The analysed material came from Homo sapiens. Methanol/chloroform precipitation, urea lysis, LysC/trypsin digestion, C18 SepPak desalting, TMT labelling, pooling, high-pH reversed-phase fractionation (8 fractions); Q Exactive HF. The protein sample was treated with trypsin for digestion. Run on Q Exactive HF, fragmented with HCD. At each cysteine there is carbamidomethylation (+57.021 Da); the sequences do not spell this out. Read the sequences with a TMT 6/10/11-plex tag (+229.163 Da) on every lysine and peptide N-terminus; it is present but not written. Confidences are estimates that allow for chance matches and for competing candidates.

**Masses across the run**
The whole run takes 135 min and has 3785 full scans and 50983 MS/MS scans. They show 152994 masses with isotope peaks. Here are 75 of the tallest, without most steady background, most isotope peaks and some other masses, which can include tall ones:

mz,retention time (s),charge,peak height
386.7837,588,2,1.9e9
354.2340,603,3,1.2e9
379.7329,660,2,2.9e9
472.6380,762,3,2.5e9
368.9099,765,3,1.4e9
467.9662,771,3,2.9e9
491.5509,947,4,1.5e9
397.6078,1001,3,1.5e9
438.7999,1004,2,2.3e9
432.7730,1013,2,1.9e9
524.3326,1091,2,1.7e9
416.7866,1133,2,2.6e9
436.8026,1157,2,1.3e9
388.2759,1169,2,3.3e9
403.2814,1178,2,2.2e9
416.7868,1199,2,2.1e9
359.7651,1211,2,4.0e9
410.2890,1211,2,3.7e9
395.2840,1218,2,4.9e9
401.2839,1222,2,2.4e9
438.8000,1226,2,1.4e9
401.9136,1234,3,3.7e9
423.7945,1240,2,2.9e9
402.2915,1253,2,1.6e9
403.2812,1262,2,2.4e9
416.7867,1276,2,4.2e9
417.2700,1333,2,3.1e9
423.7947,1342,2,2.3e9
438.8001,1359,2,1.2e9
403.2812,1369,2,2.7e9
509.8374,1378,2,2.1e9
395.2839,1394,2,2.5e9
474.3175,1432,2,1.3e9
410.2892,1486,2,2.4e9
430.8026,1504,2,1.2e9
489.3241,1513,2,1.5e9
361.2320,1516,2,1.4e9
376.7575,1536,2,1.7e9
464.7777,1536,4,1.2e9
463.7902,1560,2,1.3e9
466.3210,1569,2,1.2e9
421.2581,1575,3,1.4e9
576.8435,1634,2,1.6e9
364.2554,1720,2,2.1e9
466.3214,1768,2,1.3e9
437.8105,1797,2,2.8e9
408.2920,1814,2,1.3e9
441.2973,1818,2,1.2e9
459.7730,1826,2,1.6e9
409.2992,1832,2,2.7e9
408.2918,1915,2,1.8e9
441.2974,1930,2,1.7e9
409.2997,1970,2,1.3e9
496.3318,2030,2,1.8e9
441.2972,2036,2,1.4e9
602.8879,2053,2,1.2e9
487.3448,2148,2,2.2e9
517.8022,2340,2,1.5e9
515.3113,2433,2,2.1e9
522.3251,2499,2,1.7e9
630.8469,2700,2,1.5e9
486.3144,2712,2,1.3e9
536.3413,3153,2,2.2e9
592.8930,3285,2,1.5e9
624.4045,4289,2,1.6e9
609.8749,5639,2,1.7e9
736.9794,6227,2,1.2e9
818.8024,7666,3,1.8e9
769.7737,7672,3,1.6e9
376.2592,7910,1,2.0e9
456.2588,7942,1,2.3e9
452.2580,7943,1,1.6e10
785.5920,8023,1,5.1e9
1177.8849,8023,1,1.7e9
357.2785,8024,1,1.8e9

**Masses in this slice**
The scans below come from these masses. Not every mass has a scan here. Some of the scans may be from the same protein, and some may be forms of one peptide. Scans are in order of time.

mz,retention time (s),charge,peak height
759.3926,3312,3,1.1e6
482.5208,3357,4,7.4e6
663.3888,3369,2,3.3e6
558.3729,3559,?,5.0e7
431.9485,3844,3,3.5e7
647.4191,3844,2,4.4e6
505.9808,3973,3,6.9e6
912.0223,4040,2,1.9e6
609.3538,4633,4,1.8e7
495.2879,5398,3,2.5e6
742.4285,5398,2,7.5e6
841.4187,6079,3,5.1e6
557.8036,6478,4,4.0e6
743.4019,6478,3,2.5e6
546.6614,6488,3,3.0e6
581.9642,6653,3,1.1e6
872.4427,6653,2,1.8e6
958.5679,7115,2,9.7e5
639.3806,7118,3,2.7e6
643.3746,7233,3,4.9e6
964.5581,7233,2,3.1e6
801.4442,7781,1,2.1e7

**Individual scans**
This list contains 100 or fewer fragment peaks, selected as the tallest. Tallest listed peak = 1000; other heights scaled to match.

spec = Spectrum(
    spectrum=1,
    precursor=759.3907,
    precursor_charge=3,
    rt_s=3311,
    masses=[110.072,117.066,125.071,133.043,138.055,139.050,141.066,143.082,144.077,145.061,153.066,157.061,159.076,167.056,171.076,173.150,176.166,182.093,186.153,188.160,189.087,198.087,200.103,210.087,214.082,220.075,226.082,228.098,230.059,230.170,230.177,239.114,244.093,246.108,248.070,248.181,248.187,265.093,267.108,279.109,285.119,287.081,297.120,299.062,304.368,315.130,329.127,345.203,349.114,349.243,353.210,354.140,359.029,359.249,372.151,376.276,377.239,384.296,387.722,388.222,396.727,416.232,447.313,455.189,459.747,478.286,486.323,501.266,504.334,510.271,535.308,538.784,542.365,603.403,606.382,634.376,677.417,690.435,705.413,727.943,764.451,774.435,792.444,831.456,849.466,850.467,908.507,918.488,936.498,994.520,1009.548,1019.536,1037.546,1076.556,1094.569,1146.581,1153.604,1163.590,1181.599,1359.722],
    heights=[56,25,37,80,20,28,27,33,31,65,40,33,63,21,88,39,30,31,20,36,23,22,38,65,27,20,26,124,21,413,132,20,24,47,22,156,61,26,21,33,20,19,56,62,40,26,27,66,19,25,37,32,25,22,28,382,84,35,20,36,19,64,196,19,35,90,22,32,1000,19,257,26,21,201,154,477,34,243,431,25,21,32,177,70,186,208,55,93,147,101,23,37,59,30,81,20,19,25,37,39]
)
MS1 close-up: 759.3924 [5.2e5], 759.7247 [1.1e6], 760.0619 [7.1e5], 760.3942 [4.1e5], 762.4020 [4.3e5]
Match: FTGVASGSTGSTGSCSVGAK
Estimated confidence: 99%
From: Serine/threonine-protein kinase tousled-like 1 (TLK1, Q9UKI8)
Explained peaks:
117.066: internal SG-CO
133.043: imm. C(cam)
141.066: internal TG-H2O
145.061: internal SG
159.076: internal TG
171.076: internal ST-H2O
189.087: internal ST
220.075: internal SC-CO
228.098: internal GST-H2O
230.059: internal SC-H2O
230.170: tag ion
246.108: internal GST
248.070: internal SC
349.243: a1
359.249: y1-NH3
376.276: y1
377.239: b1
447.313: y2
478.286: b2
486.323: y3-H2O
504.334: y3
535.308: b3
603.403: y4
606.382: a4
634.376: b4
677.417: a5
690.435: y5
705.413: b5
764.451: a6
774.435: b6-H2O
792.444: b6
831.456: b7-H2O
849.466: b7
850.467: y6
908.507: a8
918.488: b8-H2O
936.498: b8
994.520: y8
1009.548: a9
1019.536: b9-H2O
1037.546: b9
1076.556: b10-H2O
1094.569: b10
1153.604: a11
1163.590: b11-H2O
1181.599: b11

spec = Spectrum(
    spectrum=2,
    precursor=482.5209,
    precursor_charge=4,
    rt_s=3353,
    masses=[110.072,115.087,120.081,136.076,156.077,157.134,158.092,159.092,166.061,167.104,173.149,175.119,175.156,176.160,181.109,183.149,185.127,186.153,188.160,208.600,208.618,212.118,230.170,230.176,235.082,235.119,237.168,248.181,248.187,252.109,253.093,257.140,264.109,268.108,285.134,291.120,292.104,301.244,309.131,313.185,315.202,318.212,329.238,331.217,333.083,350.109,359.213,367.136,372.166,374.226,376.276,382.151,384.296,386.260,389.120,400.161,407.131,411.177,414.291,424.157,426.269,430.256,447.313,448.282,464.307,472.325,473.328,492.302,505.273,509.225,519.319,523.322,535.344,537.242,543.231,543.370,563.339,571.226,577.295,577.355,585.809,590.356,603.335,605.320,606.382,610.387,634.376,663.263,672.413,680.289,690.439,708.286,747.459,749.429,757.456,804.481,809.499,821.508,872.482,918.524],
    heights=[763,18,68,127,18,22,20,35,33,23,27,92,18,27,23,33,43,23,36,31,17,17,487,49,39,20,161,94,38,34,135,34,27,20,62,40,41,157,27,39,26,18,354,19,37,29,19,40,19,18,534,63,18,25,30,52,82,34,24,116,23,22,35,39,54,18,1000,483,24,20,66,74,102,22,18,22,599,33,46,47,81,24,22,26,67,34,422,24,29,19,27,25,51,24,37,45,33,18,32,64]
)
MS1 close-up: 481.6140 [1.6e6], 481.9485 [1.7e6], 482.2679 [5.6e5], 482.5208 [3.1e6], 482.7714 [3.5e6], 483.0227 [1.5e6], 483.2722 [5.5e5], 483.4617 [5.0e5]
Match: VYAALGNHDFHPK
Estimated confidence: 99%
From: Acid sphingomyelinase-like phosphodiesterase 3b (SMPDL3B, Q92485)
Explained peaks:
110.072: imm. H
120.081: imm. F
136.076: imm. Y
157.134: internal AL-CO
185.127: internal AL
230.170: tag ion
235.119: internal HP
237.168: y2^2
252.109: internal NH
253.093: internal HD
257.140: internal FH-CO
285.134: internal FH
301.244: a1
309.131: internal GNH
313.185: internal AALG
329.238: b1
367.136: internal NHD
376.276: y1
400.161: internal HDF
424.157: internal GNHD
464.307: a2
473.328: y2
492.302: b2
505.273: y6^2
535.344: a3
563.339: b3
577.295: b9-NH3^2
585.809: b9^2
606.382: a4
610.387: y3
634.376: b4
747.459: b5
757.456: y4
804.481: b6
872.482: y5
918.524: b7

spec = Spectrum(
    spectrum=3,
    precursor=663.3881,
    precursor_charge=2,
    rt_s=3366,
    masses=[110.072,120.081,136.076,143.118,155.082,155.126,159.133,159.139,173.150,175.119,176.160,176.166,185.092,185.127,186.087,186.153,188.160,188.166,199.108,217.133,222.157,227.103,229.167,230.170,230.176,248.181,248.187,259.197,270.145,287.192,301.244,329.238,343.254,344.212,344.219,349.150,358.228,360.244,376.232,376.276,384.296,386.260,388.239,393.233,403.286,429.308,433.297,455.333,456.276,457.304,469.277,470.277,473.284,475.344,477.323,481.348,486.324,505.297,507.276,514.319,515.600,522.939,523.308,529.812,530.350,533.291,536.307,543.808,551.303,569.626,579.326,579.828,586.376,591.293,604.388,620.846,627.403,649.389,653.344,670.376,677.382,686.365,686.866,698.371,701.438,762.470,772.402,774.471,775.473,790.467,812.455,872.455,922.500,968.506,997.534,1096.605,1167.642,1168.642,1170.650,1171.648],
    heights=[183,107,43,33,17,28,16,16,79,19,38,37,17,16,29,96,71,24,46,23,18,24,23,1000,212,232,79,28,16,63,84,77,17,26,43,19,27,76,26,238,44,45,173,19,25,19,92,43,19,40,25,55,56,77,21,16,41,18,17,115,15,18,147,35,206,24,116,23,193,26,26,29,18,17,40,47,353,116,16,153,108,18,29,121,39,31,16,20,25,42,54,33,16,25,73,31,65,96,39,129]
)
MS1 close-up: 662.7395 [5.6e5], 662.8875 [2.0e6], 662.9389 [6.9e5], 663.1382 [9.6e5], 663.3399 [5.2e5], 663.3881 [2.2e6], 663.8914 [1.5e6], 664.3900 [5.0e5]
Match: VGQYICK
Estimated confidence: 99%
From: TM2 domain-containing protein 1 (TM2D1, Q9BX74)
Explained peaks:
136.076: imm. Y
230.170: tag ion
301.244: a1
329.238: b1
376.276: y1
386.260: b2
486.324: a3
514.319: b3
536.307: y2
649.389: y3
677.382: b4
762.470: a5
790.467: b5
812.455: y4
997.534: y6

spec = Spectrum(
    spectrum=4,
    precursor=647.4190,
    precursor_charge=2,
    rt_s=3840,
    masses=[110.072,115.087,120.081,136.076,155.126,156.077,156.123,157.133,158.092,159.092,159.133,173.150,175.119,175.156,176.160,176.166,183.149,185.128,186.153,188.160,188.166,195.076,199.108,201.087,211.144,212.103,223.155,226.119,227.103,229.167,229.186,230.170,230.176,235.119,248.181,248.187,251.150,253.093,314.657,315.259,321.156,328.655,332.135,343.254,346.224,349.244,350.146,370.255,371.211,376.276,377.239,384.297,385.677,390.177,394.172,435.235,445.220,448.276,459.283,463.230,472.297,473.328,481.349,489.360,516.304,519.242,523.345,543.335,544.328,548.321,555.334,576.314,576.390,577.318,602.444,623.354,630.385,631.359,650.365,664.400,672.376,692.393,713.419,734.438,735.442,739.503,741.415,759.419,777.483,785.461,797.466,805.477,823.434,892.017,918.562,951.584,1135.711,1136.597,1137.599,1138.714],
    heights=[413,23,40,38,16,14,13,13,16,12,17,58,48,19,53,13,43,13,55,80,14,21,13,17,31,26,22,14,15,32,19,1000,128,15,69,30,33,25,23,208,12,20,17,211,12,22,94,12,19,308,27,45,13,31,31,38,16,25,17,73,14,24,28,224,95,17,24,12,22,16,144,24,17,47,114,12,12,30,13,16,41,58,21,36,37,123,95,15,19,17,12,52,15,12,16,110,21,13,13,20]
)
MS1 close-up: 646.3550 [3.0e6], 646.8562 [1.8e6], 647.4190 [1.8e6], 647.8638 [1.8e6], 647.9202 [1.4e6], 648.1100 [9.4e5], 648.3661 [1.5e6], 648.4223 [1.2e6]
Match: LPDHLIK
Estimated confidence: 99%
From: Lysosomal acid lipase/cholesteryl ester hydrolase (LIPA, P38571)
Explained peaks:
110.072: imm. H
230.170: tag ion
315.259: a1
343.254: b1
350.146: internal PDH
370.255: y4^2
376.276: y1
463.230: internal PDHL
489.360: y2
555.334: b3
576.314: internal PDHLI
602.444: y3
664.400: a4
692.393: b4
739.503: y4
777.483: a5
805.477: b5
918.562: b6
951.584: y6
Likely co-fragmented peptide: LEAEIATYR, charge 2, m/z 647.86; its peaks: y1 175.119, b2 472.297, b3 543.335, y5 623.354, b4 672.376, b5 785.461, y7 823.434

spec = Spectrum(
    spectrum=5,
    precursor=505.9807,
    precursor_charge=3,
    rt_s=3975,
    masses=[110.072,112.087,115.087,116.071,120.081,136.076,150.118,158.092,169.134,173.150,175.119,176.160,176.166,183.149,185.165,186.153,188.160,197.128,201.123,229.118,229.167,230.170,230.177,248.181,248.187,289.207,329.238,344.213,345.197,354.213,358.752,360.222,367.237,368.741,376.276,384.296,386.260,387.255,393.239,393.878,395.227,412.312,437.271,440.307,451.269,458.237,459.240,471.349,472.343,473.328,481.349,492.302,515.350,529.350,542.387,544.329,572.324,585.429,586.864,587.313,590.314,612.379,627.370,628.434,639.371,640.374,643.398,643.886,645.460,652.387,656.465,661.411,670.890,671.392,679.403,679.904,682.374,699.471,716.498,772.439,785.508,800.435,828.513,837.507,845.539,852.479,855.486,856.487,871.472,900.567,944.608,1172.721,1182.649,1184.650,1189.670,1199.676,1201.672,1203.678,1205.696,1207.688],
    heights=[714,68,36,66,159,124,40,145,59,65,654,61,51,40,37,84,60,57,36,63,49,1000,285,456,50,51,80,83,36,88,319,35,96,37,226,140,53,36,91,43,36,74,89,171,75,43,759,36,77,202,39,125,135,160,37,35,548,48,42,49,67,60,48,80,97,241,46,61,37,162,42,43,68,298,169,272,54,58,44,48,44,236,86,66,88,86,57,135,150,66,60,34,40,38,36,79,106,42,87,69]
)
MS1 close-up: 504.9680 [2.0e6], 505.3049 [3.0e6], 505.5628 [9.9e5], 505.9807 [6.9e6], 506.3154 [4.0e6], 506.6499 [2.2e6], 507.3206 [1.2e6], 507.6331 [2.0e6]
Match: NDLVEALKR
Estimated confidence: 99%
From: F-actin-capping protein subunit beta (CAPZB, P47756)
Explained peaks:
112.087: imm. R-NH3
158.092: y1-NH3
175.119: y1
230.170: tag ion
344.213: b1
358.752: y4^2
459.240: b2
515.350: y2-NH3
529.350: y7^2
542.387: internal ALK
544.329: a3
572.324: b3
586.864: y8^2
628.434: y3-NH3
643.398: a4
645.460: y3
671.392: b4
699.471: y4-NH3
716.498: y4
772.439: a5
800.435: b5
828.513: y5-NH3
845.539: y5
871.472: b6
944.608: y6
1172.721: y8

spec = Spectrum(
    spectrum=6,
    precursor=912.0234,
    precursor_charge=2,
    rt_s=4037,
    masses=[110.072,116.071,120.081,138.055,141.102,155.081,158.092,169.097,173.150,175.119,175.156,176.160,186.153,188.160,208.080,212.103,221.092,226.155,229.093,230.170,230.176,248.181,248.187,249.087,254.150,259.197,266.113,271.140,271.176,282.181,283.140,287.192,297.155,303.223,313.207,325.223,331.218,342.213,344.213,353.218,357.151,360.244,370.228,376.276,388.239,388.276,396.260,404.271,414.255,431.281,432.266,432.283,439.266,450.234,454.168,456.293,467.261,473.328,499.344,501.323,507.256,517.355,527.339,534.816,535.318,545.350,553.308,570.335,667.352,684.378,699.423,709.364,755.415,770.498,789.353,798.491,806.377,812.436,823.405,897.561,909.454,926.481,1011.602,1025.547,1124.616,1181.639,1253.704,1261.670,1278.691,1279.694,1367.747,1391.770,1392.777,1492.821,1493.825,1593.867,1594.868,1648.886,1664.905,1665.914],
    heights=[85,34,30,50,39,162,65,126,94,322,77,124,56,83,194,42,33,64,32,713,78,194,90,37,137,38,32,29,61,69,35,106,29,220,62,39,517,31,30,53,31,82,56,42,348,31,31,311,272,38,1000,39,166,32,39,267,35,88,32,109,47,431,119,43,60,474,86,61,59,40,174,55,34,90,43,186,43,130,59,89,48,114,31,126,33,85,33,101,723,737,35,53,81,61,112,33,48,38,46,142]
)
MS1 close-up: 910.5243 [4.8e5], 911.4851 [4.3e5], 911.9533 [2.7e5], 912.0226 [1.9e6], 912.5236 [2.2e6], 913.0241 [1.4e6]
Match: TTLPGVVNGANNPAIR
Estimated confidence: 99%
From: Acid sphingomyelinase-like phosphodiesterase 3b (SMPDL3B, Q92485)
Explained peaks:
141.102: internal PA-CO
155.081: internal PG
158.092: y1-NH3
169.097: internal PA
175.119: y1
212.103: internal NP
229.093: internal NN
230.170: tag ion
254.150: internal PGV
271.140: internal VNG
271.176: y2-NH3
282.181: internal PAI
283.140: internal NPA
303.223: a1
331.218: b1
342.213: y3-NH3
353.218: internal PGVV
357.151: internal NGAN
404.271: a2
414.255: b2-H2O
432.266: b2
439.266: y4-NH3
456.293: y4
467.261: internal PGVVN
517.355: a3
527.339: b3-H2O
545.350: b3
553.308: y5-NH3
570.335: y5
667.352: y6-NH3
684.378: y6
699.423: b5
755.415: y7
770.498: a6
798.491: b6
812.436: y8
897.561: b7
909.454: y9-NH3
926.481: y9
1011.602: b8
1025.547: y10
1124.616: y11
1181.639: y12
1253.704: b11
1261.670: y13-NH3
1278.691: y13
1279.694: y13 13C
1367.747: b12
1391.770: y14
1392.777: y14 13C
1492.821: y15

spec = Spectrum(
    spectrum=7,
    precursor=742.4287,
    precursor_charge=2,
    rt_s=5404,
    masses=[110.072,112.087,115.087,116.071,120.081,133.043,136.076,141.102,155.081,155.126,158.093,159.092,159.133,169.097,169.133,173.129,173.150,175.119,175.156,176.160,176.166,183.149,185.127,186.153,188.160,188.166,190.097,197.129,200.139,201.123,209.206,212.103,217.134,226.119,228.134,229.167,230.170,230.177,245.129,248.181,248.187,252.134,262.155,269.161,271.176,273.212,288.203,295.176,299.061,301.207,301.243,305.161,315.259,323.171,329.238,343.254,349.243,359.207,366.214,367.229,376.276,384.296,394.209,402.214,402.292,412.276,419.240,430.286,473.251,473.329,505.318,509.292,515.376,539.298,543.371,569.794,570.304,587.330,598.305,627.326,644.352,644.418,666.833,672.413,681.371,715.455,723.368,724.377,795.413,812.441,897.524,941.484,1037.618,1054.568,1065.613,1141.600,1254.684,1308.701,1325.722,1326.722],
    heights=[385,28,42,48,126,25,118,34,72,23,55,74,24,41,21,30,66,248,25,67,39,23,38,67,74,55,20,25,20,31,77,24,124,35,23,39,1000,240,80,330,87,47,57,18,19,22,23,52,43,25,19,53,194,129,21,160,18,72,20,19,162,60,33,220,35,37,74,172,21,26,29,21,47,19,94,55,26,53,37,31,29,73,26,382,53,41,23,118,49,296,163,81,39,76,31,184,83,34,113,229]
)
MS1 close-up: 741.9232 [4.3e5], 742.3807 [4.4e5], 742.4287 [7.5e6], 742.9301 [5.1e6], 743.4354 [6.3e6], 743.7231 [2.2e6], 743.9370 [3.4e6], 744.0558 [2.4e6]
Match: LSLEAPGPAPFR
Estimated confidence: 99%
From: Protein phosphatase 1 regulatory subunit 3G (PPP1R3G, B7ZBB8)
Explained peaks:
112.087: imm. R-NH3
120.081: imm. F
158.093: y1-NH3
175.119: y1
226.119: internal APG
230.170: tag ion
252.134: internal PGP
305.161: y2-NH3
315.259: a1
323.171: internal APGP
343.254: b1
402.214: y3-NH3
402.292: a2
412.276: b2-H2O
419.240: y3
430.286: b2
473.251: y4-NH3
515.376: a3
543.371: b3
570.304: y5-NH3
587.330: y5
627.326: y6-NH3
644.352: y6
644.418: a4
672.413: b4
724.377: y7-NH3
795.413: y8-NH3
812.441: y8
897.524: b7
941.484: y9
1037.618: a9
1054.568: y10
1065.613: b9
1141.600: y11

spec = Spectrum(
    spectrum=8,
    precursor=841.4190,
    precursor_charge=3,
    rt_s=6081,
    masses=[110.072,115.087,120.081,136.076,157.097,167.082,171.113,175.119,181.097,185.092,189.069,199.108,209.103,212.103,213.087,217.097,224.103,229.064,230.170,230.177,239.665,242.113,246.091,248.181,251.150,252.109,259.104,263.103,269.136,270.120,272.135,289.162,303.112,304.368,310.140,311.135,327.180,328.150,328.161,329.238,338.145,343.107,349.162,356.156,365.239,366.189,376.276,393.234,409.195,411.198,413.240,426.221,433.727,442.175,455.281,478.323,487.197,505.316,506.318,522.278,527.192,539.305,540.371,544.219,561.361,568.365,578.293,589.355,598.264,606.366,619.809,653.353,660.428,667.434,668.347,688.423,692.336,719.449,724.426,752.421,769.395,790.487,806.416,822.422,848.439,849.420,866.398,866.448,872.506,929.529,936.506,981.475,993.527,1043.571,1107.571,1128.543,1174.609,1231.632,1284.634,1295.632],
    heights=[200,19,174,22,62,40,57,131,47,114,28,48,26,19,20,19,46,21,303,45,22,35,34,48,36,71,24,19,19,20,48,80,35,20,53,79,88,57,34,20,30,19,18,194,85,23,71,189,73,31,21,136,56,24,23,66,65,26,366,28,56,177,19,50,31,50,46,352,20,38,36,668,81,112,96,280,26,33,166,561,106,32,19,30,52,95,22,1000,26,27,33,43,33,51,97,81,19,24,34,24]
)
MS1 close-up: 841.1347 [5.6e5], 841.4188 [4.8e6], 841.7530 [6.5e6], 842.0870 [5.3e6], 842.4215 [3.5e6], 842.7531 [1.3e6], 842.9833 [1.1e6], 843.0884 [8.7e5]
Match: YIM[Oxidation]VPSGNMGVFDPTEIHNR
Estimated confidence: 99%
From: Protein cornichon homolog 4 (CNIH4, Q9P003)
Explained peaks:
110.072: imm. H
120.081: imm. F
136.076: imm. Y
157.097: internal GV
167.082: internal PS-H2O
171.113: internal PT-CO
175.119: y1
181.097: internal PT-H2O
185.092: internal PS
189.069: internal MG
199.108: internal PT
213.087: internal DP
224.103: internal PSG-H2O
230.170: tag ion
242.113: internal PSG
246.091: internal NM
251.150: internal IH
252.109: internal HN
259.104: internal SGN
263.103: internal FD
272.135: y2-NH3
289.162: y2
303.112: internal GNM
310.140: internal PTE-H2O
328.150: internal PTE
356.156: internal PSGN
365.239: a1
393.234: b1
409.195: y3-NH3
426.221: y3
433.727: y7^2
478.323: a2
487.197: internal PSGNM
506.318: b2
522.278: y4-NH3
539.305: y4
544.219: internal PSGNMG
578.293: internal PTEIH
589.355: b3-CH4SO
653.353: b3
668.347: y5
688.423: b4-CH4SO
692.336: internal PTEIHN
724.426: a4
752.421: b4
769.395: y6
848.439: y7-H2O
849.420: y7-NH3
866.448: y7
872.506: b6-CH4SO
929.529: b7-CH4SO
936.506: b6
981.475: y8
993.527: b7
1043.571: b8-CH4SO
1107.571: b8
1128.543: y9
1174.609: b9-CH4SO
1231.632: b10-CH4SO
1284.634: y11
1295.632: b10

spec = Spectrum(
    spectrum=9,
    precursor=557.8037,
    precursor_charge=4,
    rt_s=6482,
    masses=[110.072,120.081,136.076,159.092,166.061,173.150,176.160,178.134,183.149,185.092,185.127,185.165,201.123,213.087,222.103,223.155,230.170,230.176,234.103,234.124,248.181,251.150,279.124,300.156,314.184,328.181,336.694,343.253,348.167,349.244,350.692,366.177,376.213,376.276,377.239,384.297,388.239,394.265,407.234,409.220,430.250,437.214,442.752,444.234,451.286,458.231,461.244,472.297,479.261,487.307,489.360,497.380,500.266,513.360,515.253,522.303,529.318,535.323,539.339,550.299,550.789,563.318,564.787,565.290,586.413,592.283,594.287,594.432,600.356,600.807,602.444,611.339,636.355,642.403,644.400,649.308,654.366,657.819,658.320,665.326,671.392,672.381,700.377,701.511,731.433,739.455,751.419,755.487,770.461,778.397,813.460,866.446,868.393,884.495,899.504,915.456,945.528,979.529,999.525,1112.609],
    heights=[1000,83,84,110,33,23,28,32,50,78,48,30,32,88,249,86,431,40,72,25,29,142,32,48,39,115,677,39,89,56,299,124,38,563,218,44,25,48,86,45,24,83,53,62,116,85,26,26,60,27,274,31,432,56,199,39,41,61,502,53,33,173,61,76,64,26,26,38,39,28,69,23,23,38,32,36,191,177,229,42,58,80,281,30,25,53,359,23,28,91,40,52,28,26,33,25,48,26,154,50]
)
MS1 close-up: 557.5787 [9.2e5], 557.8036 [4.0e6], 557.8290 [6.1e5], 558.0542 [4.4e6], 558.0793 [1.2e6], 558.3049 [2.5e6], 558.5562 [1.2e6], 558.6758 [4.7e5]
Match: FWHIADLHLDPDYK
Estimated confidence: 99%
From: Acid sphingomyelinase-like phosphodiesterase 3b (SMPDL3B, Q92485)
Explained peaks:
110.072: imm. H
120.081: imm. F
136.076: imm. Y
159.092: imm. W
185.092: internal DP-CO
185.127: internal IA
213.087: internal DP
223.155: internal HI-CO
230.170: tag ion
251.150: internal HI
300.156: internal IAD
349.244: a1
350.692: b3^2
366.177: internal DLH
376.213: y4^2
376.276: y1
377.239: b1
407.234: b4^2
437.214: internal HIAD
442.752: b5^2
479.261: internal DLHL
500.266: b6^2
535.323: a2
539.339: y2
563.318: b2
636.355: y3-H2O
654.366: y3
672.381: a3
700.377: b3
751.419: y4
813.460: b4
866.446: y5
884.495: b5
979.529: y6
999.525: b6
1112.609: b7
Likely co-fragmented peptide: GTMTTGHNVADLVVILK, charge 4, m/z 557.58; its peaks: b2 388.239, y2 489.360, y3 602.444, y4 701.511, b6 778.397, b7 915.456

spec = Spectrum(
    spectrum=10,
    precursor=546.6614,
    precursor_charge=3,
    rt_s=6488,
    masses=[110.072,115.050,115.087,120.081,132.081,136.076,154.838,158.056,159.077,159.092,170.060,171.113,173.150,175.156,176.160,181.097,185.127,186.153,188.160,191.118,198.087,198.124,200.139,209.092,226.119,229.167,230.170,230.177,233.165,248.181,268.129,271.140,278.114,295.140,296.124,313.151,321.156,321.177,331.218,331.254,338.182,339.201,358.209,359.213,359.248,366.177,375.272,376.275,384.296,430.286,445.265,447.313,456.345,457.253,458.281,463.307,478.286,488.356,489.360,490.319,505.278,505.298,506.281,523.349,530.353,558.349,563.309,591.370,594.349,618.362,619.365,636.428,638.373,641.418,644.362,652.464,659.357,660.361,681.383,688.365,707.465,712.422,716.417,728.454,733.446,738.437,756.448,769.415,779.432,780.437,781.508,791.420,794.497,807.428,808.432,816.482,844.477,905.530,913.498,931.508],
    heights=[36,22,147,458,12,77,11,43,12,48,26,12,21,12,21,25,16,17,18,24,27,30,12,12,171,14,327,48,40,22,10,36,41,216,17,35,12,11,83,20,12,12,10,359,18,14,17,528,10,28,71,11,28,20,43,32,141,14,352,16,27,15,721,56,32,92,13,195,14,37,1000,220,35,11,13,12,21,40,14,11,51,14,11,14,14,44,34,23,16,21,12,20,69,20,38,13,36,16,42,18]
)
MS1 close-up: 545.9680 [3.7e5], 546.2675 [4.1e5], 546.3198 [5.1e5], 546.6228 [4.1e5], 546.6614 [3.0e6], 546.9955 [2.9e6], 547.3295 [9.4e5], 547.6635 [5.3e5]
Match: EFLPQSAFLK
Estimated confidence: 99%
From: Lysosomal acid lipase/cholesteryl ester hydrolase (LIPA, P38571)
Explained peaks:
120.081: imm. F
159.077: internal SA
198.124: internal PQ-CO
226.119: internal PQ
230.170: tag ion
295.140: internal PQS-H2O
313.151: internal PQS
331.218: a1
339.201: internal LPQ
359.213: b1
359.248: y1-NH3
376.275: y1
478.286: a2
489.360: y2
506.281: b2
591.370: a3
619.365: b3
636.428: y3
707.465: y4
716.417: b4
794.497: y5
816.482: a5
844.477: b5
905.530: y6-NH3
913.498: b6-H2O
931.508: b6

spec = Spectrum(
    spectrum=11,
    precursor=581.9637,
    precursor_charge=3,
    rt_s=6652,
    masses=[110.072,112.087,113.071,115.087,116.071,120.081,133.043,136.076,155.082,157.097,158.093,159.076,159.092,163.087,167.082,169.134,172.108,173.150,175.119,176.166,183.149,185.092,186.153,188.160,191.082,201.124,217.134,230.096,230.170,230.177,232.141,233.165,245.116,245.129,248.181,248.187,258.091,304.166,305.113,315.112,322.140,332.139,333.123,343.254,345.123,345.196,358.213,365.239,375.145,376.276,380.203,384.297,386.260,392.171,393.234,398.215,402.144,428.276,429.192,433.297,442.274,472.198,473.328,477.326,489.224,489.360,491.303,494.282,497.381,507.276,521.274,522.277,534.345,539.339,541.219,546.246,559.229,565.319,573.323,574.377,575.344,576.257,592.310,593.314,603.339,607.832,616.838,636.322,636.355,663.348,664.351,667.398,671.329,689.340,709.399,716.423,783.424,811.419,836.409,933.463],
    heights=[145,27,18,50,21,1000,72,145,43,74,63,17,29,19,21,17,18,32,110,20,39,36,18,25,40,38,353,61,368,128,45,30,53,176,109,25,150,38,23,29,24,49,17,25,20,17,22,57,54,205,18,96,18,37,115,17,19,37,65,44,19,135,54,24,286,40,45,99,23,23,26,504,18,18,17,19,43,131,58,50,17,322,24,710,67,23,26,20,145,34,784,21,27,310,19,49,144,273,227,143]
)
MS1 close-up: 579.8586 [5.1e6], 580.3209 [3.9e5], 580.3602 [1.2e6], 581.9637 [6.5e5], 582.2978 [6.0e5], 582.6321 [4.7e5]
Match: YEAAFPFLSPCGR
Estimated confidence: 99%
From: UPF0598 protein C8orf82 (C8orf82, Q6P1X6)
Explained peaks:
112.087: imm. R-NH3
120.081: imm. F
133.043: imm. C(cam)
136.076: imm. Y
157.097: internal SP-CO
158.093: y1-NH3
167.082: internal SP-H2O
175.119: y1
185.092: internal SP
201.124: internal LS
217.134: internal FP-CO
230.096: internal PC-CO
230.170: tag ion
232.141: y2
245.116: y4^2
245.129: internal FP
258.091: internal PC
315.112: internal PCG
345.123: internal SPC
358.213: internal PFL
365.239: a1
375.145: y3-NH3
392.171: y3
393.234: b1
402.144: internal SPCG
472.198: y4-NH3
489.224: y4
494.282: a2
522.277: b2
559.229: y5-NH3
565.319: a3
576.257: y5
593.314: b3
636.355: a4
664.351: b4
671.329: y6-H2O
689.340: y6
783.424: a5
811.419: b5
836.409: y7
933.463: y8

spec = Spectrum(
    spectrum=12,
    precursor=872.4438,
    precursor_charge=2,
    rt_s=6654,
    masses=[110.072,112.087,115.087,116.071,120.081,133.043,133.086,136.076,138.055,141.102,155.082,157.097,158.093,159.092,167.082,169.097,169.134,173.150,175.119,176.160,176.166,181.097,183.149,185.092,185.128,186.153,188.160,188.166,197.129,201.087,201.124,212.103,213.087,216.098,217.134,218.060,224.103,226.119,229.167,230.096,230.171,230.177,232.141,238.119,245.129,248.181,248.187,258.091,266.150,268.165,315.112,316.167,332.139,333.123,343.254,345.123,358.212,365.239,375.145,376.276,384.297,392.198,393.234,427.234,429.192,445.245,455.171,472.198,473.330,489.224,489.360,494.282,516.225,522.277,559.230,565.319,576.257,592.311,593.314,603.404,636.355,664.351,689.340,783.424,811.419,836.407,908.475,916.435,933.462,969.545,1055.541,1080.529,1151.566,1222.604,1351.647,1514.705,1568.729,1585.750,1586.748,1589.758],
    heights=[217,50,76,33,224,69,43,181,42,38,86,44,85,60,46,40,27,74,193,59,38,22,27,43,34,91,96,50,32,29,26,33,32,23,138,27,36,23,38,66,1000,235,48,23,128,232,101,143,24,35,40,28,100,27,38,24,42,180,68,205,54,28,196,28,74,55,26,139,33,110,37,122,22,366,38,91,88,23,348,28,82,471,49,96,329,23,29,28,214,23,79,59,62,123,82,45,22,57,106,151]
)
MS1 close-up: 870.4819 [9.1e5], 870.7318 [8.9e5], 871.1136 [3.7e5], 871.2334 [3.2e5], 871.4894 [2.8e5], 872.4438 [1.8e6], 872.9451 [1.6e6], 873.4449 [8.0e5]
The same neutral mass as scan 11, at another charge and at about the same time. Recurring here: scan 11's b5, y1, y2, y4, y5, y6, y7 and y8.
Match: YEAAFPFLSPCGR
Estimated confidence: 99%
From: UPF0598 protein C8orf82 (C8orf82, Q6P1X6)
Explained peaks:
112.087: imm. R-NH3
120.081: imm. F
133.043: imm. C(cam)
136.076: imm. Y
157.097: internal SP-CO
158.093: y1-NH3
167.082: internal SP-H2O
175.119: y1
185.092: internal SP
201.087: internal EA
201.124: internal LS
217.134: internal FP-CO
218.060: internal CG
230.096: internal PC-CO
230.171: tag ion
232.141: y2
245.129: internal FP
258.091: internal PC
315.112: internal PCG
316.167: internal AFP
345.123: internal SPC
358.212: internal PFL
365.239: a1
375.145: y3-NH3
392.198: internal FPF
393.234: b1
445.245: internal PFLS
472.198: y4-NH3
489.224: y4
494.282: a2
522.277: b2
559.230: y5-NH3
565.319: a3
576.257: y5
593.314: b3
636.355: a4
664.351: b4
689.340: y6
783.424: a5
811.419: b5
836.407: y7
908.475: b6
916.435: y8-NH3
933.462: y8
1055.541: b7
1080.529: y9
1151.566: y10
1222.604: y11
1351.647: y12

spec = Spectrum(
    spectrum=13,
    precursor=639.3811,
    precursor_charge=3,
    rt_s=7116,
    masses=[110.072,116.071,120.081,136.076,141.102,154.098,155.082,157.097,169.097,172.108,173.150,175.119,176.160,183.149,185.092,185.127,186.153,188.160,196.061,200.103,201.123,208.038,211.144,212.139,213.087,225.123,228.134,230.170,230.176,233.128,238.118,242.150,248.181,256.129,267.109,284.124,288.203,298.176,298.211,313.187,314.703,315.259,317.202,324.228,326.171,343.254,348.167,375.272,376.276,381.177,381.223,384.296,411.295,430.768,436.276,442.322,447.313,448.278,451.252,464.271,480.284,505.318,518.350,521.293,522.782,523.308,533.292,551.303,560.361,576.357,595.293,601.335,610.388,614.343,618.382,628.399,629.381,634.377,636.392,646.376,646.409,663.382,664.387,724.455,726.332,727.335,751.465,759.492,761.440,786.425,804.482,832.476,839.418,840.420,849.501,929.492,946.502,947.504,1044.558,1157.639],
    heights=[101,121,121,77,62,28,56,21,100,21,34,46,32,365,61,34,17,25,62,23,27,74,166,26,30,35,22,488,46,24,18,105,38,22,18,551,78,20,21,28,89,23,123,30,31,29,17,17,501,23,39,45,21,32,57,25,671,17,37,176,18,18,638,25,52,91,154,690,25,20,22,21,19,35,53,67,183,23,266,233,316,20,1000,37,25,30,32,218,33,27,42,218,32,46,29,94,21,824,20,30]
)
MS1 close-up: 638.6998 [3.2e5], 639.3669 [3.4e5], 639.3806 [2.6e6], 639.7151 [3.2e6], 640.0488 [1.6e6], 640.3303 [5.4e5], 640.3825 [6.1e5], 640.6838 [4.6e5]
Match: SFSLPADPILQAAK
Estimated confidence: 99%
From: Protein phosphatase 1 regulatory subunit 3G (PPP1R3G, B7ZBB8)
Explained peaks:
120.081: imm. F
141.102: internal PA-CO
169.097: internal PA
172.108: internal QA-CO
183.149: internal LP-CO
185.092: internal DP-CO
200.103: internal QA
201.123: internal SL
211.144: internal LP
213.087: internal DP
230.170: tag ion
242.150: internal LQ
284.124: internal PAD
298.176: internal SLP
313.187: internal LQA
317.202: b1
324.228: internal PIL
326.171: internal DPI
376.276: y1
381.177: internal PADP
436.276: a2
447.313: y2
464.271: b2
518.350: y3
523.308: a3
533.292: b3-H2O
551.303: b3
628.399: y4-H2O
629.381: y4-NH3
636.392: a4
646.376: b4-H2O
646.409: y4
664.387: b4
759.492: y5
761.440: b5
804.482: a6
832.476: b6
929.492: b7-H2O
947.504: b7
1044.558: b8
1157.639: b9

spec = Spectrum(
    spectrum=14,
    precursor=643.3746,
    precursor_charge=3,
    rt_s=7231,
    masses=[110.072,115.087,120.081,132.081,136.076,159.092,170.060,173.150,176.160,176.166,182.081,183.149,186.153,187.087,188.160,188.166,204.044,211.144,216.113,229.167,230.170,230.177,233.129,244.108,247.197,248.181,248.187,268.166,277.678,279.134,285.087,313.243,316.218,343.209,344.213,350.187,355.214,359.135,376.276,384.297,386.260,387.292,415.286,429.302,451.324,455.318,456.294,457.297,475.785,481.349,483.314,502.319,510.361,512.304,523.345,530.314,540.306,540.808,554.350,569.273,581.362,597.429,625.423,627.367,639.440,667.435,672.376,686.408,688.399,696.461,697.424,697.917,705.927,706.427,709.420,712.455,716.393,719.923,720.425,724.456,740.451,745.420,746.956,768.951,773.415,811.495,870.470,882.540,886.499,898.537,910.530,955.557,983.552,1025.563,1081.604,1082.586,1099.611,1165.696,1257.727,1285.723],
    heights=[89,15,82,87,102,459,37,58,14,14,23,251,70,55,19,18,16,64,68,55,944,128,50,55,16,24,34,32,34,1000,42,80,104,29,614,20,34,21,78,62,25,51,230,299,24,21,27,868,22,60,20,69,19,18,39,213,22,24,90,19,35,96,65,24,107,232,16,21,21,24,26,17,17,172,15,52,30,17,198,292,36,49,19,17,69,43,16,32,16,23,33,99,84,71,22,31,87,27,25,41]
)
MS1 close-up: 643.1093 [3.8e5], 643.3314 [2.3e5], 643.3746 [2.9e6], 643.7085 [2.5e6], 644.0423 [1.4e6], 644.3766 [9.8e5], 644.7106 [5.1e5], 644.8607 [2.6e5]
Match: NLPLGWDGKPIPY
Estimated confidence: 99%
From: Splicing factor 3A subunit 3 (SF3A3, Q12874)
Explained peaks:
136.076: imm. Y
159.092: imm. W
182.081: y1
183.149: internal LP-CO
211.144: internal LP
216.113: internal GW-CO
230.170: tag ion
244.108: internal GW
268.166: internal PLG
279.134: y2
316.218: a1
344.213: b1
359.135: internal GWD
387.292: internal GK-CO
415.286: internal GK
429.302: a2
455.318: internal KP
457.297: b2
530.314: internal DGK
554.350: b3
569.273: internal PLGWD
625.423: internal GKPI
627.367: internal DGKP
639.440: a4
667.435: b4
696.461: a5
716.393: internal WDGK
720.425: b9^2
724.456: b5
768.951: b10^2
882.540: a6
910.530: b6
1025.563: b7
1082.586: b8

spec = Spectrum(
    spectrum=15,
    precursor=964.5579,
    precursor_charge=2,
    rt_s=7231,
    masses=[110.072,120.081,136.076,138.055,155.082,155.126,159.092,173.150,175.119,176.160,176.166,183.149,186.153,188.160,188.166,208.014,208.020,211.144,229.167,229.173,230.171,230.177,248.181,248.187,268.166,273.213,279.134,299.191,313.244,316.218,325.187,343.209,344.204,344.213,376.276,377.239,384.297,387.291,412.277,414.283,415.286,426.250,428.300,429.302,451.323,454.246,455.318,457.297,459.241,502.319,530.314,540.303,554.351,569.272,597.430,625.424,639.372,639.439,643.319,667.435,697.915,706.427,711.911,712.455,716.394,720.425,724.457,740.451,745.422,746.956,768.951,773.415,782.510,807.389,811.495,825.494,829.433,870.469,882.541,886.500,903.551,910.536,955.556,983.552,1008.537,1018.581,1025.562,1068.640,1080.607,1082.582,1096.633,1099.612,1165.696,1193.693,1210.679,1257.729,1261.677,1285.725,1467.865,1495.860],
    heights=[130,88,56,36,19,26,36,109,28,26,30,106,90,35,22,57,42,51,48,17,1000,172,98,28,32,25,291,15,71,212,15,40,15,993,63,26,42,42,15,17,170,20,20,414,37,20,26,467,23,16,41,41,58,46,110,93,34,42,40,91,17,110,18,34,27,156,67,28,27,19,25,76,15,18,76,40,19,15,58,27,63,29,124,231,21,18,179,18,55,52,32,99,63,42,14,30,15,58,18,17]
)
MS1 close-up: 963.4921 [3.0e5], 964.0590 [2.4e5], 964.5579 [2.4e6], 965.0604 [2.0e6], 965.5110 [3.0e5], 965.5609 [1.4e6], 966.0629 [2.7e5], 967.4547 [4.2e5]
Same neutral mass as scan 14, at another charge and at about the same time. The peaks in common include that scan's b4, b5, b6, b7, b8, b9^2, b10^2 and y2.
Match: NLPLGWDGKPIPY
Estimated confidence: 99%
From: Splicing factor 3A subunit 3 (SF3A3, Q12874)
Explained peaks:
136.076: imm. Y
159.092: imm. W
183.149: internal LP-CO
211.144: internal LP
230.171: tag ion
268.166: internal PLG
279.134: y2
316.218: a1
344.213: b1
387.291: internal GK-CO
415.286: internal GK
429.302: a2
454.246: internal PLGW
455.318: internal KP
457.297: b2
530.314: internal DGK
554.351: b3
569.272: internal PLGWD
625.424: internal GKPI
639.439: a4
667.435: b4
711.911: b9-NH3^2
716.394: internal WDGK
720.425: b9^2
724.457: b5
768.951: b10^2
825.494: b11^2
882.541: a6
903.551: y6
910.536: b6
955.556: precursor-H2O^2
1008.537: b7-NH3
1018.581: y7
1025.562: b7
1082.582: b8
1261.677: y9

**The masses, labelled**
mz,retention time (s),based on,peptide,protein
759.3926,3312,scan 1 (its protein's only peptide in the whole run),FTGVASGSTGSTGSCSVGAK,TLK1 (rests on one peptide)
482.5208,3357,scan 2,VYAALGNHDFHPK,SMPDL3B
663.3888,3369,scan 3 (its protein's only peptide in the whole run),VGQYICK,TM2D1 (rests on one peptide)
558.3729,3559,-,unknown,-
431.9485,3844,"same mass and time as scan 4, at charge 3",LPDHLIK,LIPA
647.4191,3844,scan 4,LPDHLIK,LIPA
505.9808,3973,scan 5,NDLVEALKR,CAPZB
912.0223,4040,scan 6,TTLPGVVNGANNPAIR,SMPDL3B
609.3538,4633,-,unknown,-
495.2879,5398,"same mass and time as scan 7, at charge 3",LSLEAPGPAPFR,PPP1R3G
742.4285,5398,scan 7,LSLEAPGPAPFR,PPP1R3G
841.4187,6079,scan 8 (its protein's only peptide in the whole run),YIM[Oxidation]VPSGNMGVFDPTEIHNR,CNIH4 (rests on one peptide)
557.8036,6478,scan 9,FWHIADLHLDPDYK,SMPDL3B
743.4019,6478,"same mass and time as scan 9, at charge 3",FWHIADLHLDPDYK,SMPDL3B
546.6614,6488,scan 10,EFLPQSAFLK,LIPA
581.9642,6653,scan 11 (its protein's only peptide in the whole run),YEAAFPFLSPCGR,C8orf82 (rests on one peptide)
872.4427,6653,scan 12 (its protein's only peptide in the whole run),YEAAFPFLSPCGR,C8orf82 (rests on one peptide)
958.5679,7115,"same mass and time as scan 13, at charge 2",SFSLPADPILQAAK,PPP1R3G
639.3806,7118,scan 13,SFSLPADPILQAAK,PPP1R3G
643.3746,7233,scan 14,NLPLGWDGKPIPY,SF3A3
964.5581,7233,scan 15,NLPLGWDGKPIPY,SF3A3
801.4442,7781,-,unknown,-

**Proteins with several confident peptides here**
- Scans 2, 6 and 9: 3 peptides of Acid sphingomyelinase-like phosphodiesterase 3b (SMPDL3B, Q92485). These scans cover residues 23-36, 128-140 and 308-323 of its 455 residues.
- Scans 4 and 10: 2 peptides of Lysosomal acid lipase/cholesteryl ester hydrolase (LIPA, P38571). These scans cover residues 219-225 and 232-241 of its 399 residues.
- Scans 7 and 13: 2 peptides of Protein phosphatase 1 regulatory subunit 3G (PPP1R3G, B7ZBB8). These scans cover residues 8-19 and 84-97 of its 358 residues.